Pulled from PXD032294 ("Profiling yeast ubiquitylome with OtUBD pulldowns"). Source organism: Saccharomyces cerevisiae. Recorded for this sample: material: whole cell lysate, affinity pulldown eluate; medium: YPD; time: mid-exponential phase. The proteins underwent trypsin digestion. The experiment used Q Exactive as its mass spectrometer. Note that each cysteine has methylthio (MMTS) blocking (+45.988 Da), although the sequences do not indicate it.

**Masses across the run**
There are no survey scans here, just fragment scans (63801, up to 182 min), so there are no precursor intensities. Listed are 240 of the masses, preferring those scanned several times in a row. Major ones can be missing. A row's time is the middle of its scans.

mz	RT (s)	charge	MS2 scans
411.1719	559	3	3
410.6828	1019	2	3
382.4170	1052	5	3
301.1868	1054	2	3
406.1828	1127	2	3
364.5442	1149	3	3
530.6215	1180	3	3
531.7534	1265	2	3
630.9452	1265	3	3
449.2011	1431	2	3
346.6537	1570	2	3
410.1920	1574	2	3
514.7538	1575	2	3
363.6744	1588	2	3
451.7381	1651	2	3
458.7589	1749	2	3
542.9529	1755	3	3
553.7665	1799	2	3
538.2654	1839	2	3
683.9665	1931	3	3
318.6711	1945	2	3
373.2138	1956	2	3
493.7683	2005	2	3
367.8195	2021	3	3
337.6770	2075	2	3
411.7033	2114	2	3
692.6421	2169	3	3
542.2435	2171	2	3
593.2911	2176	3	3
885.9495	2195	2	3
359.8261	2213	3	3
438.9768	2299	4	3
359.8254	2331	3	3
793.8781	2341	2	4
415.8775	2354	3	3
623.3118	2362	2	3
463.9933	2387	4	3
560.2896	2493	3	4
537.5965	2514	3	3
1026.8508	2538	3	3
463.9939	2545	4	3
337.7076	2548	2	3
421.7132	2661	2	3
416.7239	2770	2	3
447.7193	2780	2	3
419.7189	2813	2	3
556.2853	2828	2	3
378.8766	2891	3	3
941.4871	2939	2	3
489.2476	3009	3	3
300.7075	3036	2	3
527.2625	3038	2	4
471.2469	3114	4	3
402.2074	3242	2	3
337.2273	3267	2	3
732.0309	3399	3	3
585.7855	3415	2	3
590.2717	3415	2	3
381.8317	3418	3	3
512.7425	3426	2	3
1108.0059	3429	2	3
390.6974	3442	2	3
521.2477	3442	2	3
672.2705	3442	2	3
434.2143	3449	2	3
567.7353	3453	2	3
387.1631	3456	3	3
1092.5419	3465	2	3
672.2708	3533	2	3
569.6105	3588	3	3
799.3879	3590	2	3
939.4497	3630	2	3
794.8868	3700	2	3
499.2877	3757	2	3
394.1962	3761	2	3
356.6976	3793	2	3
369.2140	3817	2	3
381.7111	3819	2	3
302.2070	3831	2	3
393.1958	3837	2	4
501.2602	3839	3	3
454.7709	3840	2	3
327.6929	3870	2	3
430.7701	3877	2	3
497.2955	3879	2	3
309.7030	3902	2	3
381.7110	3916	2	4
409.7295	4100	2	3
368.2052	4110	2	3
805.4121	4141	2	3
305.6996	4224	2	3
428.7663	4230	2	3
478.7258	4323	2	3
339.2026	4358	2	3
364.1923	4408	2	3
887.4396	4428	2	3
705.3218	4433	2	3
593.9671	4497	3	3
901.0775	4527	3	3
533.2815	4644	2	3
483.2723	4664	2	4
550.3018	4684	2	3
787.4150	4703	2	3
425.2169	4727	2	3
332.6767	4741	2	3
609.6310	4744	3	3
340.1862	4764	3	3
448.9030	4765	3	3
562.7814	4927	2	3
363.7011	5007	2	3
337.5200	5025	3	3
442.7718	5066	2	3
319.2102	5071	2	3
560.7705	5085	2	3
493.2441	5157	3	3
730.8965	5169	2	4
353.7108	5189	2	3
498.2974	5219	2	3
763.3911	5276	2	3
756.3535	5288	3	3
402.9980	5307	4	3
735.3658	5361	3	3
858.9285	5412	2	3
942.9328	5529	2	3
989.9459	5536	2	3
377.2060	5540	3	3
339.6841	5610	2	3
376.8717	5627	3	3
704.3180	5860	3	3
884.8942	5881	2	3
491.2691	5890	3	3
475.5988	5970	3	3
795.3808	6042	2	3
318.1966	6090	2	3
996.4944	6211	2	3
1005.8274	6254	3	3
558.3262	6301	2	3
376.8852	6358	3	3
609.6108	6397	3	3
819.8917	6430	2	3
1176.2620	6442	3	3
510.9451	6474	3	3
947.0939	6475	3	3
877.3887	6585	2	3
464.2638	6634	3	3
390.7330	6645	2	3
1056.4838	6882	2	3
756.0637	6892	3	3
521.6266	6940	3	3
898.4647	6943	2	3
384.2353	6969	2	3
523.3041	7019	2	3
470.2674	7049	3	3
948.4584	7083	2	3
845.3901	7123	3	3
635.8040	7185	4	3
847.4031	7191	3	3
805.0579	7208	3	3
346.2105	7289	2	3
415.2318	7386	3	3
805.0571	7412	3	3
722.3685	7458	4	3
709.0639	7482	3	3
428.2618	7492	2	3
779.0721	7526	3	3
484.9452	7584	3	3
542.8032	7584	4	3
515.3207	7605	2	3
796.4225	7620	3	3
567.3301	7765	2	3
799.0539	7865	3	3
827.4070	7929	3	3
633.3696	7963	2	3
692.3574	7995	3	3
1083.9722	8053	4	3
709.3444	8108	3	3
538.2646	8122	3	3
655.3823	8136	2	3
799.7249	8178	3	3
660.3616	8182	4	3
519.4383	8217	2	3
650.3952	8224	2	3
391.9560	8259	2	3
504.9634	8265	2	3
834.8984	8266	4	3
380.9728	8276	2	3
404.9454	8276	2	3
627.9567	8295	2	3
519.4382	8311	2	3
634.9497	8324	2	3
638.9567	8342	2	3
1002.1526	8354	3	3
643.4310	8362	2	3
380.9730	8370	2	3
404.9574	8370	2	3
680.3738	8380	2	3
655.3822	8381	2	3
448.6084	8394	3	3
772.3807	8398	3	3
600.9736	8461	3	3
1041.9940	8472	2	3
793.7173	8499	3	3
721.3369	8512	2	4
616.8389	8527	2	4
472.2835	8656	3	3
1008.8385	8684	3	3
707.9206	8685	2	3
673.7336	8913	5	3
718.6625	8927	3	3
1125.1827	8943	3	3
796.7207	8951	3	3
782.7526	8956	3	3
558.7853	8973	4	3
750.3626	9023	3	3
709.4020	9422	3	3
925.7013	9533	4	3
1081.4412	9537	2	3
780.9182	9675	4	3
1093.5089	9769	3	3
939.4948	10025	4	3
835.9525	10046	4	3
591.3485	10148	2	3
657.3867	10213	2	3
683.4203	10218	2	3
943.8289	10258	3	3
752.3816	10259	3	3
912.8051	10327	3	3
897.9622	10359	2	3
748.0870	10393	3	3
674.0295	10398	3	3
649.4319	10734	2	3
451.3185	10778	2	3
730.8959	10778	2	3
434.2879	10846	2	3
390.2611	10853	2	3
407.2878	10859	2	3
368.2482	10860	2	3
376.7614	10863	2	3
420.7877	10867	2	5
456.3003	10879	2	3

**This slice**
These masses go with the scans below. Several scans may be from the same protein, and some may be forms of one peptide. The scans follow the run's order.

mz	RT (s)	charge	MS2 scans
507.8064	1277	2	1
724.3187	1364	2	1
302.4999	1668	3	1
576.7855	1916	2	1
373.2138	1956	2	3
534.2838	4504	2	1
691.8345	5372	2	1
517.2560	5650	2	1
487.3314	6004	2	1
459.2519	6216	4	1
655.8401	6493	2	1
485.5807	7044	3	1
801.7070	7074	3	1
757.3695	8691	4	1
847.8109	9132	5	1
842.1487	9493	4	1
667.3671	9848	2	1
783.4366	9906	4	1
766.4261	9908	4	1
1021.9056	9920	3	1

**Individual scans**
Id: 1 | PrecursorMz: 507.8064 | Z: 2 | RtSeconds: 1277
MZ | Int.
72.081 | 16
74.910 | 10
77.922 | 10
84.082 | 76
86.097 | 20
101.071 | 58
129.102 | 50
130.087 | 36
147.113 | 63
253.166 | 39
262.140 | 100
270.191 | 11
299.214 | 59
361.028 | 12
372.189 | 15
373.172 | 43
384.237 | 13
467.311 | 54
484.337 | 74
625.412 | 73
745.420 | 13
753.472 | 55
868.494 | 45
Suggested sequence: RQVLQKDK [possible, 45%]
Protein: tRNA 2'-phosphotransferase (TPT1, Q12272), if the peptide is right
Ions assigned:
72.08  Imm-V
84.08  Imm-K-NH3
86.10  Imm-L/I
101.07  Imm-Q
129.10  y_1-H2O+
130.09  y_1-NH3+
147.11  y_1+
262.14  y_2+
372.19  internal-QKD
384.24  b_3+
753.47  b_6+
868.49  b_7+

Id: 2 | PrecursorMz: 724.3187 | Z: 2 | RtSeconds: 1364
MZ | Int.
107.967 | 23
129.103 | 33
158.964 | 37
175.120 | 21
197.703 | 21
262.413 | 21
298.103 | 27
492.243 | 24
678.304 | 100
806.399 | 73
Suggested sequence: (pyro)-QGEESQKGETSER [probable, 90%]
Protein: cAMP-dependent protein kinase type 1 (TPK1, P06244)
Ions assigned:
175.12  y_1+
298.10  b_3+
492.24  y_4+
678.30  y_6+
806.40  y_7+

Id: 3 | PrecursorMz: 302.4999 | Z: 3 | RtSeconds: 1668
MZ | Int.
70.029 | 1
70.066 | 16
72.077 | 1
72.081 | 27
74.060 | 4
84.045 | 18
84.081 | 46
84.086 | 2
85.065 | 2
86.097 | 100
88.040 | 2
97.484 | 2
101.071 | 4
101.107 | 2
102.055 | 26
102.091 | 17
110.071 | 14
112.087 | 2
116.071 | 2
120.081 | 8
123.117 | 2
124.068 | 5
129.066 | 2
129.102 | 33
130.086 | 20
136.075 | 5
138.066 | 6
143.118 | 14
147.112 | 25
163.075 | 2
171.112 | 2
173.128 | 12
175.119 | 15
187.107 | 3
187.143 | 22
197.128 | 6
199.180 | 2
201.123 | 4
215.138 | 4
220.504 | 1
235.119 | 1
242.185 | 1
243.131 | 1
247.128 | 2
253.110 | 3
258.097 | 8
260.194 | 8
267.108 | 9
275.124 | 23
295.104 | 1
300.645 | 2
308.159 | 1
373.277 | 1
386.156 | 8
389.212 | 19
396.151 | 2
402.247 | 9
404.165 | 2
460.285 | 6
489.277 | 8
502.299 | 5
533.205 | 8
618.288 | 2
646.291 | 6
Suggested sequence: HHEELLK [confident, 99%]
Protein: Serine/threonine-protein kinase HRK1 (HRK1, Q08732)
Ions assigned:
74.06  y_1++
84.05  Imm-E-H2O
84.08  Imm-K-NH3
86.10  Imm-L/I
101.11  Imm-K
102.06  Imm-E
110.07  Imm-H
129.10  y_1-H2O+
130.09  y_1-NH3+
138.07  b_2++
147.11  y_1+
187.14  y_3++
215.14  internal-EL-CO
242.19  y_2-H2O+
243.13  internal-EL
247.13  a_2+
260.19  y_2+
267.11  b_4++
275.12  b_2+
373.28  y_3+
386.16  b_3-H2O+
396.15  internal-HEE
404.17  b_3+
533.21  b_4+
646.29  b_5+

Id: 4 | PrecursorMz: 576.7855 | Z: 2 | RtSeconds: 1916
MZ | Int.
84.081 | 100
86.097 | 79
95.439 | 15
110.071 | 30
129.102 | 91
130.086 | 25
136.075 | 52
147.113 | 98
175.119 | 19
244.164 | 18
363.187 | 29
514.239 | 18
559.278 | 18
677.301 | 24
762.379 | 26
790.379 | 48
Suggested sequence: RNENYISEK [confident, 99%]
Protein: Ribosome quality control complex subunit 2 (RQC2, Q12532)
Ions assigned:
84.08  Imm-K-NH3
86.10  Imm-L/I
129.10  y_1-H2O+
130.09  y_1-NH3+
136.08  Imm-Y
147.11  y_1+
363.19  y_3+
514.24  b_4+
677.30  b_5+
790.38  b_6+

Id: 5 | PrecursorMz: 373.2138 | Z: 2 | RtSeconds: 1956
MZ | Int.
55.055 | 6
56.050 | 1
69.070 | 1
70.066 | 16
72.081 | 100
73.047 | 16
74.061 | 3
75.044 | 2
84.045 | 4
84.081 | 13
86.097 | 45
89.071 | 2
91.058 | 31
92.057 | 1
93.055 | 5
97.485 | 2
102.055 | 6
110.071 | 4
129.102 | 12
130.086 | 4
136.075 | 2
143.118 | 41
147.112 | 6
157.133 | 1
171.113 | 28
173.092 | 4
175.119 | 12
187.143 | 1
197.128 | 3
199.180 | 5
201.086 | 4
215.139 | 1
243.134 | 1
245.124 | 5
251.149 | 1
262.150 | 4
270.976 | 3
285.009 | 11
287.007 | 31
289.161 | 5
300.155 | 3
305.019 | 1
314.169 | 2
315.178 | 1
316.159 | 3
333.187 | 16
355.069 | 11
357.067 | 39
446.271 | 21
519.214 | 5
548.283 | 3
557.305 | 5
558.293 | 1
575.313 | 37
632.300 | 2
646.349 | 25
Suggested sequence: VAELASR [confident, 99%]
Protein: Plasma membrane ATPase 1 (PMA1, P05030) (or a close relative)
Ions assigned:
72.08  Imm-V
84.05  Imm-E-H2O
86.10  Imm-L/I
102.06  Imm-E
143.12  a_2+
171.11  b_2+
173.09  internal-AE-CO
175.12  y_1+
201.09  internal-AE
215.14  internal-EL-CO
243.13  internal-EL
245.12  y_2-NH3+
262.15  y_2+
300.16  b_3+
314.17  internal-AEL
315.18  y_3-H2O+
316.16  y_3-NH3+
333.19  y_3+
446.27  y_4+
557.31  y_5-H2O+
575.31  y_5+
646.35  y_6+

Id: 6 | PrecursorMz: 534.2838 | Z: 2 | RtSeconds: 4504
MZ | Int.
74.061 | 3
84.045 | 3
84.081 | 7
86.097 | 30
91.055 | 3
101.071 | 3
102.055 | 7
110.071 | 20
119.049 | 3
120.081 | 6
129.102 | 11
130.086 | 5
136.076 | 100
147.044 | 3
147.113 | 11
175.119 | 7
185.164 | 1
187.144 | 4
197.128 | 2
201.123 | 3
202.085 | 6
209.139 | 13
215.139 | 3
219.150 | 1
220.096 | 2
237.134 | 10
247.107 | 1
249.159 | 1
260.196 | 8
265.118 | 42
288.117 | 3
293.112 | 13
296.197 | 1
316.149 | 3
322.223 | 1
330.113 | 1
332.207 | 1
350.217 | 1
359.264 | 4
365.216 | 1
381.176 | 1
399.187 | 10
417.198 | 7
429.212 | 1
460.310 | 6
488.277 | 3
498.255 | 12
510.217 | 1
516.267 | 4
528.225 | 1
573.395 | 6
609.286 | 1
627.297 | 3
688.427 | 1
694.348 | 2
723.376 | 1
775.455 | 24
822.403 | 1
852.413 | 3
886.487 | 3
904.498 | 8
Suggested sequence: YESDITVIK [confident, 99%]
Protein: Ribosome quality control complex subunit 2 (RQC2, Q12532)
Ions assigned:
74.06  Imm-T
84.05  Imm-E-H2O
84.08  Imm-K-NH3
86.10  Imm-L/I
102.06  Imm-E
129.10  y_1-H2O+
130.09  y_1-NH3+
136.08  Imm-Y
147.11  y_1+
187.14  internal-IT-CO
197.13  internal-IT-H2O
201.12  internal-TV
215.14  internal-IT
260.20  y_2+
265.12  a_2+
293.11  b_2+
316.15  internal-SDI
359.26  y_3+
417.20  internal-SDIT
460.31  y_4+
573.40  y_5+
688.43  y_6+
775.46  y_7+
886.49  y_8-H2O+
904.50  y_8+

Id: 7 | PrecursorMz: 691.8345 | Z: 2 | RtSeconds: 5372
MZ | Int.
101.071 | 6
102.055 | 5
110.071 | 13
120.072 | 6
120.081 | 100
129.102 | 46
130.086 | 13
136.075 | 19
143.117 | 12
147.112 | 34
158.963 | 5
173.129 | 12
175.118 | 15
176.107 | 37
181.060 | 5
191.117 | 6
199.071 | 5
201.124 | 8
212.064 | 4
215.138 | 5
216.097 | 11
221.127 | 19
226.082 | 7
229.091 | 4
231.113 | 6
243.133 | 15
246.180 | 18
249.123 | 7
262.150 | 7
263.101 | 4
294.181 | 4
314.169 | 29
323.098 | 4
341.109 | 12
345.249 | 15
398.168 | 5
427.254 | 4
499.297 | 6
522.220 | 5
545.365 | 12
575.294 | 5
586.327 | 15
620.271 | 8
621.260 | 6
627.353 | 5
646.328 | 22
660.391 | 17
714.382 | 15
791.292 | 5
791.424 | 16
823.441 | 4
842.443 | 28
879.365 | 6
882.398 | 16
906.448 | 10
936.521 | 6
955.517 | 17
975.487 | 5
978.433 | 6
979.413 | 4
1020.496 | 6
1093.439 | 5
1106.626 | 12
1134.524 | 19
Suggested sequence: FTNNDMDSIVVK [confident, 99%]
Protein: Vacuolar amino acid transporter 1 (AVT1, P47082)
Ions assigned:
120.08  Imm-F
129.10  y_1-H2O+
130.09  y_1-NH3+
147.11  y_1+
221.13  a_2+
231.11  b_2-H2O+
246.18  y_2+
249.12  b_2+
345.25  y_3+
545.37  y_5+
660.39  y_6+
791.42  y_7+
906.45  y_8+
1020.50  y_9+
1134.52  y_10+

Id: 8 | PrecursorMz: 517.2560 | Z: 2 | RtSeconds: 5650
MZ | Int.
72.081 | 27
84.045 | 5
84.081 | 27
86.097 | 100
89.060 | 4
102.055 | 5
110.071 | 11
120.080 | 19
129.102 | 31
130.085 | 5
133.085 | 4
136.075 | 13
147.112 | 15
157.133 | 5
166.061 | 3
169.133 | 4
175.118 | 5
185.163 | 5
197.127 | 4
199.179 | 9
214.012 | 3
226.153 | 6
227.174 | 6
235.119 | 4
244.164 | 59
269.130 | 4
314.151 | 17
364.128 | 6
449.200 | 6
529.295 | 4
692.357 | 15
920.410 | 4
Suggested sequence: none found

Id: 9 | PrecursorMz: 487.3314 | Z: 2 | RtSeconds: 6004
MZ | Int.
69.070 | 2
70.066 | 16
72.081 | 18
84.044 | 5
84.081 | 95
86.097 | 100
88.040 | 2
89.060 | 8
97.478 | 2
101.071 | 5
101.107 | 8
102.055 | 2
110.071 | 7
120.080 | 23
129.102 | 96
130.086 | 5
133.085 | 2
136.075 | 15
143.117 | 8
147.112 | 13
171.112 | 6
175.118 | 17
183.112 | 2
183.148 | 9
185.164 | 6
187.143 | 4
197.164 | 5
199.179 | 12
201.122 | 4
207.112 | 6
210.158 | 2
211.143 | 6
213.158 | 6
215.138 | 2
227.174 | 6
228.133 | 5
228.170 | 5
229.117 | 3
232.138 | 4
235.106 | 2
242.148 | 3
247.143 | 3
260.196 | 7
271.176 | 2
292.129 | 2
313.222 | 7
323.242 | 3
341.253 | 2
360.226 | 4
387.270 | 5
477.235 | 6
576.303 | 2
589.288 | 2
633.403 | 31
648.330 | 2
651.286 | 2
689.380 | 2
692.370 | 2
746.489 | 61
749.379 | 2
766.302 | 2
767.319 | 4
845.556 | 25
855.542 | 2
Suggested sequence: KVIFVVLR [confident, 99%]
Protein: Asparagine--tRNA ligase, cytoplasmic (DED81, P38707)
Ions assigned:
72.08  Imm-V
84.08  Imm-K-NH3
86.10  Imm-L/I
101.11  a_1+
120.08  Imm-F
175.12  y_1+
185.16  internal-VI-CO
210.16  b_2-H2O+
211.14  b_2-NH3+
213.16  internal-VI
228.17  b_2+
247.14  internal-FV
271.18  y_2-NH3+
323.24  b_3-H2O+
341.25  b_3+
360.23  internal-VIF
387.27  y_3+
633.40  y_5+
746.49  y_6+
845.56  y_7+

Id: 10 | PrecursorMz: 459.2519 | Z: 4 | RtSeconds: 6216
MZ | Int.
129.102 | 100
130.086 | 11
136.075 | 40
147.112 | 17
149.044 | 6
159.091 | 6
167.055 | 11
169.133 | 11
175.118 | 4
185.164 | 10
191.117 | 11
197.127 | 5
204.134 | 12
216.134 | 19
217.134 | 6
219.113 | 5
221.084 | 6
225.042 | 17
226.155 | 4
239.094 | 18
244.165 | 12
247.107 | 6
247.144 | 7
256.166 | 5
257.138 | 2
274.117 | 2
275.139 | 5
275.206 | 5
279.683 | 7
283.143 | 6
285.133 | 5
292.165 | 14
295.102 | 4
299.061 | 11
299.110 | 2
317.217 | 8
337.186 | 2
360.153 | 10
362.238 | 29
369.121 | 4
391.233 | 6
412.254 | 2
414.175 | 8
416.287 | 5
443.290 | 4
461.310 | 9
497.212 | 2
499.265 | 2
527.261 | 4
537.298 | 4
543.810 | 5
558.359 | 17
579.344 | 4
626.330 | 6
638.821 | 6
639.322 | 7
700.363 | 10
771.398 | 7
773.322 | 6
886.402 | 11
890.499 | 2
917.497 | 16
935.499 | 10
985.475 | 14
Suggested sequence: YKVLEFHPFDPVSKK [confident, 99%]
Protein: Plasma membrane ATPase 1 (PMA1, P05030) (or a close relative)
Ions assigned:
129.10  y_1-H2O+
130.09  y_1-NH3+
136.08  Imm-Y
147.11  y_1+
275.14  b_2-NH3+
275.21  y_2+
279.68  y_5++
292.17  b_2+
360.15  internal-PFD
362.24  y_3+
391.23  b_3+
412.25  internal-PVSK
414.18  internal-EFH
443.29  y_4-H2O+
461.31  y_4+
497.21  internal-HPFD
499.27  b_8-NH3++
527.26  internal-LEFH
558.36  y_5+
638.82  b_10++
639.32  b_10++ isotope
771.40  b_13-H2O++
917.50  p++

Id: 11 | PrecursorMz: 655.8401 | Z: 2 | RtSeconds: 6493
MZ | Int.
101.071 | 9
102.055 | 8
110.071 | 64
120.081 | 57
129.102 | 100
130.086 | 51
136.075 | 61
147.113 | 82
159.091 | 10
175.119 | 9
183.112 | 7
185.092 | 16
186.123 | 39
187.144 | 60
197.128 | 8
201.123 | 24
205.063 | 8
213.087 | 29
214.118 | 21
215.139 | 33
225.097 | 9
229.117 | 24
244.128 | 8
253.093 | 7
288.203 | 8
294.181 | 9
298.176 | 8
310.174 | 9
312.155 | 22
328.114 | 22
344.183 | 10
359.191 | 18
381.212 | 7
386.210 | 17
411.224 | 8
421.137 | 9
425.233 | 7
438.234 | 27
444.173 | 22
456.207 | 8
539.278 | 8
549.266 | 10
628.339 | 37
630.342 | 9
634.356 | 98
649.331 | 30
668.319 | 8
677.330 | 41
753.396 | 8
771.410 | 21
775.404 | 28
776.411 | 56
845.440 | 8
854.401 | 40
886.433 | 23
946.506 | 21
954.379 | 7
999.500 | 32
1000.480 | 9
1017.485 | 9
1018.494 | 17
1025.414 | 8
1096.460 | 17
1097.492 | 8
Suggested sequence: (pyro)-QSILDHPVGSFK [confident, 99%]
Protein: Vacuolar amino acid transporter 1 (AVT1, P47082)
Ions assigned:
101.07  Imm-Q
110.07  Imm-H
120.08  Imm-F
129.10  y_1-H2O+
130.09  y_1-NH3+
147.11  y_1+
244.13  internal-VGS
294.18  y_2+
312.16  b_3+
381.21  y_3+
386.21  y_7++
425.23  b_4+
438.23  y_4+
634.36  y_6+
649.33  a_6+
677.33  b_6+
753.40  y_7-H2O+
771.41  y_7+
886.43  y_8+
999.50  b_10-H2O+
1000.48  b_10-NH3+
1017.49  b_10+

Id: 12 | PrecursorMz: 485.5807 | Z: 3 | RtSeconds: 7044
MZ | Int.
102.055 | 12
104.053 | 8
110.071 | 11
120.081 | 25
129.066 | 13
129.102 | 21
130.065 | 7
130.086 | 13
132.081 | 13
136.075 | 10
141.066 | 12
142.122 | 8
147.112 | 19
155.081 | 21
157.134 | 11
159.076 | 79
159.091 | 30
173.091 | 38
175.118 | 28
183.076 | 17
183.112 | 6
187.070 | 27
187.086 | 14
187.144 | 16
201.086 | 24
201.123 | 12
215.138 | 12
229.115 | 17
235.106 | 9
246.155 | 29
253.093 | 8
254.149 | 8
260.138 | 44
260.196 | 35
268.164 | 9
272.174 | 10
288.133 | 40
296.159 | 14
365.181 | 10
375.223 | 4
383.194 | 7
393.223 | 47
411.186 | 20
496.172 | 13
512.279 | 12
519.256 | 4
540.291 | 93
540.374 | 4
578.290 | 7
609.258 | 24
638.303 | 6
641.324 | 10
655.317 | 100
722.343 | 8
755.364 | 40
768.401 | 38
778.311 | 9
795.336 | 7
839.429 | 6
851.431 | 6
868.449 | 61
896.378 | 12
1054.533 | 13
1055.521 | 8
Suggested sequence: DAITWLNEHDIK [confident, 99%]
Protein: Asparagine--tRNA ligase, cytoplasmic (DED81, P38707)
Ions assigned:
102.06  Imm-E
110.07  Imm-H
129.10  y_1-H2O+
130.09  y_1-NH3+
147.11  y_1+
159.08  a_2+
159.09  Imm-W
187.07  b_2+
260.20  y_2+
375.22  y_3+
383.19  b_4-H2O+
512.28  y_4+
519.26  y_8-NH3++
578.29  y_9++
641.32  y_5+
755.36  y_6+
851.43  y_7-NH3+
868.45  y_7+
1054.53  y_8+

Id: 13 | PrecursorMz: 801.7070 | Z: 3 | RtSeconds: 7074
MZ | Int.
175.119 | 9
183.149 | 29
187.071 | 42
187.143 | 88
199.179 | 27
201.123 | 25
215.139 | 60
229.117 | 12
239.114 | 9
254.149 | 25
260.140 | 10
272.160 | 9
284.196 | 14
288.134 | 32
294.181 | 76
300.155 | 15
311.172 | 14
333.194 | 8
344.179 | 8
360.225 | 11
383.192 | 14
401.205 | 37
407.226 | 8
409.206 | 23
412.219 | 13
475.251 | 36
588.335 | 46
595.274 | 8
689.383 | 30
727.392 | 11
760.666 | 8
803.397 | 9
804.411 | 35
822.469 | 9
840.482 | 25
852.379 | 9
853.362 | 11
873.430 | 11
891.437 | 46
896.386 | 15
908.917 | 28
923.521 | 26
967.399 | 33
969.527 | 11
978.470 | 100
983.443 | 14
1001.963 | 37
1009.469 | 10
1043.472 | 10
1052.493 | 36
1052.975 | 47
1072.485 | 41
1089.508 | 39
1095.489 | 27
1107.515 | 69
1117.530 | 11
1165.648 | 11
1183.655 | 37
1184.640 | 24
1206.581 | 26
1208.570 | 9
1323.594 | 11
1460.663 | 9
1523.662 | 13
Relative to scan 12, the neutral mass is about 948.38 Da heavier. Recurring here: that scan's b_2+. Shifted by that mass, divided by the ion's charge: scan 12's y_1+ to 1095.49 (y_9+ here), y_2+ to 1208.57 (y_10+ here), y_3+ to 1323.59 (y_11+ here), y_4+ to 1460.66 (y_12+ here), y_9++ to 1052.49 (y_17++ here).
Suggested sequence: DAITWLNEHDIKNEEGEDFK [confident, 99%]
Protein: Asparagine--tRNA ligase, cytoplasmic (DED81, P38707)
Ions assigned:
187.07  b_2+
272.16  a_3+
294.18  y_2+
300.16  b_3+
383.19  b_4-H2O+
401.21  b_4+
409.21  y_3+
595.27  y_5+
852.38  y_14++
853.36  y_7+
908.92  y_15++
967.40  y_8+
1001.96  y_16++
1043.47  y_17-H2O++
1052.49  y_17++
1095.49  y_9+
1208.57  y_10+
1323.59  y_11+
1460.66  y_12+

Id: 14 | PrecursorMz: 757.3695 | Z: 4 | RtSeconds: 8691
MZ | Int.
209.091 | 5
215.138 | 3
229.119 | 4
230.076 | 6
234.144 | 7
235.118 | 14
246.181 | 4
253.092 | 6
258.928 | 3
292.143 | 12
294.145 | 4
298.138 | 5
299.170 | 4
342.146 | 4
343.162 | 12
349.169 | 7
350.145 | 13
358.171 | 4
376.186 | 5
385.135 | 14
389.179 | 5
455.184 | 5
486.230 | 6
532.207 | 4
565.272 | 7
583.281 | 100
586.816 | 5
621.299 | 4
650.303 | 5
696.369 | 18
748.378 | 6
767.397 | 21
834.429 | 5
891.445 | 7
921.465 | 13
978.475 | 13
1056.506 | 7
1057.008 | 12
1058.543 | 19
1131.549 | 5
Suggested sequence: NKDEFGNFTITLHPLPN(deam)GDFAIPHDSK selected as M+1 [possible, 60%] or NKDEFGN(deam)FTITLHPLPNGDFAIPHDSK selected as M+1 [unlikely, 20%] or N(deam)KDEFGNFTITLHPLPNGDFAIPHDSK selected as M+1 [unlikely, 5%]
Protein: 1,4-alpha-glucan-branching enzyme (GLC3, P32775)
Ions assigned for the first candidate:
215.14  internal-TI
234.14  y_2+
235.12  internal-HP
253.09  internal-HD
292.14  y_5++
349.17  y_3+
350.15  internal-PHD
358.17  b_3+
385.14  internal-PN(deam)GD
486.23  y_4+
565.27  y_5-H2O+
583.28  y_5+
696.37  y_6+
767.40  y_7+
921.47  y_17-H2O++
1056.51  b_19++
1057.01  b_19++ isotope

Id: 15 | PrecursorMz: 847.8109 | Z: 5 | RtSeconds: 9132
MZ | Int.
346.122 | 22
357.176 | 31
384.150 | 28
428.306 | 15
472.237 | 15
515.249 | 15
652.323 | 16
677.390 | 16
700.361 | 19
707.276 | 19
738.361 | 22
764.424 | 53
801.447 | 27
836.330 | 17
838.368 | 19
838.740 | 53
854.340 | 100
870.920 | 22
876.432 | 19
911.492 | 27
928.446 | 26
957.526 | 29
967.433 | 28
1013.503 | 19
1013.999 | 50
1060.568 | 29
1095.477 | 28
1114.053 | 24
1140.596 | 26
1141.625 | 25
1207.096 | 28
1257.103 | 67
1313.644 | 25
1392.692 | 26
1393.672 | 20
Suggested sequence: IVTEDCFLQIDQSAITGESLAVDKHYGDQTFSSSTVKR [probable, 90%]
Protein: Plasma membrane ATPase 1 (PMA1, P05030)
Ions assigned:
346.12  internal-TED
357.18  internal-QID
652.32  y_17+++
677.39  y_6+
707.28  b_6+
738.36  y_13++
764.42  y_7+
836.33  b_7-H2O+
854.34  b_7+
870.92  y_15++
911.49  y_8+
928.45  y_16++
967.43  b_8+
1013.50  y_18++
1095.48  b_9+
1140.60  y_10+
1257.10  y_23++
1313.64  y_24++
1392.69  y_26++

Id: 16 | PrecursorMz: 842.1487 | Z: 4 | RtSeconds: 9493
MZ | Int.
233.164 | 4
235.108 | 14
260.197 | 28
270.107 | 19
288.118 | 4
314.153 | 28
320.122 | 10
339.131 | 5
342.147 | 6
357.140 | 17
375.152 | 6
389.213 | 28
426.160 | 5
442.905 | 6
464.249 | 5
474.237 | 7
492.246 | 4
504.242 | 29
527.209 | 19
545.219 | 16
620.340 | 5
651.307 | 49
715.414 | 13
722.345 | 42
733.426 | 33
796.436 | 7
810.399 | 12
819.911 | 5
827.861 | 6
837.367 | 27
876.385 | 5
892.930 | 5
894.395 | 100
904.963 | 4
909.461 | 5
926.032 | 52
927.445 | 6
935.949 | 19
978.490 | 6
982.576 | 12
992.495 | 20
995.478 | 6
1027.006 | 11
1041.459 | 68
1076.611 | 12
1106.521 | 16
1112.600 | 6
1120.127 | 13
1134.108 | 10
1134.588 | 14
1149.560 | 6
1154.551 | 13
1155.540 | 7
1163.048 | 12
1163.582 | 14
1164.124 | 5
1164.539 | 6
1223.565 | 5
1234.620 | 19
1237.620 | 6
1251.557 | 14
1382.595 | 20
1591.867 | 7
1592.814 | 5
Suggested sequence: RFSGSLKLPNCPRPNM(ox)SICIFGDAFDVDR selected as M+2 [probable, 85%]
Protein: Large ribosomal subunit protein uL1A (RPL1A, P0CX43)
Ions assigned:
320.12  internal-FGD
389.21  y_3+
504.24  y_4+
651.31  y_5+
722.35  y_6+
837.37  y_7+
876.39  y_8-H2O+
894.40  y_8+
1041.46  y_9+
1154.55  y_10+

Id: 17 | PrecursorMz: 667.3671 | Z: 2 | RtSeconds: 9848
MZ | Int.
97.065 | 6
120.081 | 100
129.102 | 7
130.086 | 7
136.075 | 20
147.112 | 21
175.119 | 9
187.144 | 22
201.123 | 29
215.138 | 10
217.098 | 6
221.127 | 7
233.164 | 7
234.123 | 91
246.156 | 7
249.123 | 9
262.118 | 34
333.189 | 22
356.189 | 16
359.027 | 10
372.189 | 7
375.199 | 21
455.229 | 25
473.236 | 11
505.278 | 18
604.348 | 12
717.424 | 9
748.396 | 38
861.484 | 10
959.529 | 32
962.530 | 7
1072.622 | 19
Suggested sequence: NFINQLVNMIK [confident, 99%]
Protein: Geranylgeranyl pyrophosphate synthase BTS1 (BTS1, Q12051)
Ions assigned:
120.08  Imm-F
129.10  y_1-H2O+
130.09  y_1-NH3+
147.11  y_1+
234.12  a_2+
262.12  b_2+
356.19  internal-INQ
375.20  b_3+
505.28  y_4+
604.35  y_5+
717.42  y_6+
959.53  y_8+
1072.62  y_9+

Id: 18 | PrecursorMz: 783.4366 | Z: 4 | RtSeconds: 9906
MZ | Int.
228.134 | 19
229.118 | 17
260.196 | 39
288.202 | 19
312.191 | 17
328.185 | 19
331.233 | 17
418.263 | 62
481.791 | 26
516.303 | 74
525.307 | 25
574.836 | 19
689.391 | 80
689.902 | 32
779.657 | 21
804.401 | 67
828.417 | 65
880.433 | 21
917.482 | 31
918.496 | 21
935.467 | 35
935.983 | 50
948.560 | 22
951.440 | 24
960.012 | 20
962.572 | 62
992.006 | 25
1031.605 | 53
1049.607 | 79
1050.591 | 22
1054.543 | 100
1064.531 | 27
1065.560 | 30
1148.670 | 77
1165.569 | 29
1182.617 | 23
Suggested sequence: TPLNARPIVSVLDVLM(ox)NVQHIDEAASAIK [probable, 90%]
Protein: Vacuolar amino acid transporter 1 (AVT1, P47082)
Ions assigned:
228.13  internal-LN
229.12  internal-LD
260.20  y_2+
312.19  b_3+
328.19  internal-VLD
331.23  y_3+
418.26  y_4+
481.79  b_9++
516.30  b_10-H2O++
525.31  b_10++
574.84  b_11++
804.40  y_8+
828.42  y_15++
917.48  y_9+
935.47  y_17++
960.01  y_18-CH4SO++
962.57  b_9+
992.01  y_18++
1031.61  b_10-H2O+
1049.61  b_10+
1054.54  y_10+
1148.67  b_11+
1165.57  y_11-NH3+
1182.62  y_11+

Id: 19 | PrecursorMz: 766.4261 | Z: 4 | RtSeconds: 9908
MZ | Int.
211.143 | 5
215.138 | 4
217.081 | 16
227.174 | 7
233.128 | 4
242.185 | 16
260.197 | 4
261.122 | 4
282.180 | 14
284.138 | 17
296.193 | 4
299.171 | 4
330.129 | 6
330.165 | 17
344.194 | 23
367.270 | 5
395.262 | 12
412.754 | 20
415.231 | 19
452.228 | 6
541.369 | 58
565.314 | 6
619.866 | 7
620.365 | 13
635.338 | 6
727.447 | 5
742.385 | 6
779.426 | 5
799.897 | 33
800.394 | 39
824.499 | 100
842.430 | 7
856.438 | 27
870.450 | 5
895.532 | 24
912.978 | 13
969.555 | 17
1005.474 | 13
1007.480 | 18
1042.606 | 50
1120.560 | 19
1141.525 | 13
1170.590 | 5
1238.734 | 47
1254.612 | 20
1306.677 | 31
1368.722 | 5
Suggested sequence: SELKPSLDKGDVVDDIIPVFAPWPALLK [confident, 99%]
Protein: Ribosome quality control complex subunit 2 (RQC2, Q12532)
Ions assigned:
211.14  internal-IP
217.08  b_2+
227.17  internal-II
242.19  y_2-H2O+
260.20  y_2+
282.18  internal-PAL
284.14  internal-PW
330.13  internal-VDD
330.17  b_3+
344.19  internal-PVF
395.26  internal-PALL
412.75  y_7++
415.23  internal-PVFA
452.23  internal-APWP
541.37  y_5+
565.31  internal-PWPAL
619.87  y_11++
635.34  b_12++
727.45  y_6+
742.39  b_14++
779.43  b_22+++
799.90  b_15++
800.39  b_15++ isotope
824.50  y_7+
856.44  b_16++
870.45  b_8+
895.53  y_8+
912.98  b_17++
1042.61  y_9+
1170.59  b_11+
1238.73  y_11+
1368.72  b_13+

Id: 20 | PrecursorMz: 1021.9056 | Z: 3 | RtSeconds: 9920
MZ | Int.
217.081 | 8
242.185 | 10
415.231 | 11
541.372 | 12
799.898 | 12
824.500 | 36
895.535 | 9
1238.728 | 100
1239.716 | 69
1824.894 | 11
Suggested sequence: SELKPSLDKGDVVDDIIPVFAPWPALLK selected as M+1 [possible, 60%]
Protein: Ribosome quality control complex subunit 2 (RQC2, Q12532), if the peptide is right
Ions assigned:
217.08  b_2+
242.19  y_2-H2O+
415.23  internal-PVFA
541.37  y_5+
799.90  b_15++
824.50  y_7+
895.54  y_8+
1238.73  y_11+

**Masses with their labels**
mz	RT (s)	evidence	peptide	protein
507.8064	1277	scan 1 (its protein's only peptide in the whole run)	RQVLQKDK (only a guess)	TPT1, if the peptide is right (rests on one peptide)
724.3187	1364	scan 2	(pyro)-QGEESQKGETSER	TPK1
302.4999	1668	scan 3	HHEELLK	HRK1
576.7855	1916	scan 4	RNENYISEK	RQC2
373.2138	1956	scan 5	VAELASR	PMA1 (or a close relative)
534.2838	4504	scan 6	YESDITVIK	RQC2
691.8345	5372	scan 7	FTNNDMDSIVVK	AVT1
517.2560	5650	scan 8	unassigned	-
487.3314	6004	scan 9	KVIFVVLR	DED81
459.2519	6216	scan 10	YKVLEFHPFDPVSKK	PMA1 (or a close relative)
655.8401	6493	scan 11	(pyro)-QSILDHPVGSFK	AVT1
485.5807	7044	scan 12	DAITWLNEHDIK	DED81
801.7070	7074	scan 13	DAITWLNEHDIKNEEGEDFK	DED81
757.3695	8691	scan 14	NKDEFGNFTITLHPLPN(deam)GDFAIPHDSK selected as M+1 (uncertain)	GLC3
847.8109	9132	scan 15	IVTEDCFLQIDQSAITGESLAVDKHYGDQTFSSSTVKR	PMA1
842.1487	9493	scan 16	RFSGSLKLPNCPRPNM(ox)SICIFGDAFDVDR selected as M+2	RPL1A
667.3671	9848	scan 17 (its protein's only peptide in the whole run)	NFINQLVNMIK	BTS1 (rests on one peptide)
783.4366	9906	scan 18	TPLNARPIVSVLDVLM(ox)NVQHIDEAASAIK	AVT1
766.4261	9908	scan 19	SELKPSLDKGDVVDDIIPVFAPWPALLK	RQC2
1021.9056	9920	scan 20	SELKPSLDKGDVVDDIIPVFAPWPALLK selected as M+1 (uncertain)	RQC2, if the peptide is right

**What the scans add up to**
- Scans 4, 6 and 19: 3 peptides of Ribosome quality control complex subunit 2 (RQC2, Q12532). These scans cover residues 192-200, 289-297 and 922-949 of its 1038 residues. Scan 20 may belong here too.
- Scans 5, 10 and 15: 3 peptides of Plasma membrane ATPase 1 (PMA1, P05030). These scans cover residues 216-253, 443-457 and 502-508 of its 918 residues. 2 of the peptides could also come from a close relative.
- Scans 7, 11 and 18: 3 peptides of Vacuolar amino acid transporter 1 (AVT1, P47082). These scans cover residues 49-60, 180-191 and 484-512 of its 602 residues.
- Scans 9, 12 and 13: 3 peptides of Asparagine--tRNA ligase, cytoplasmic (DED81, P38707). These scans cover residues 146-153 and 401-420 of its 554 residues.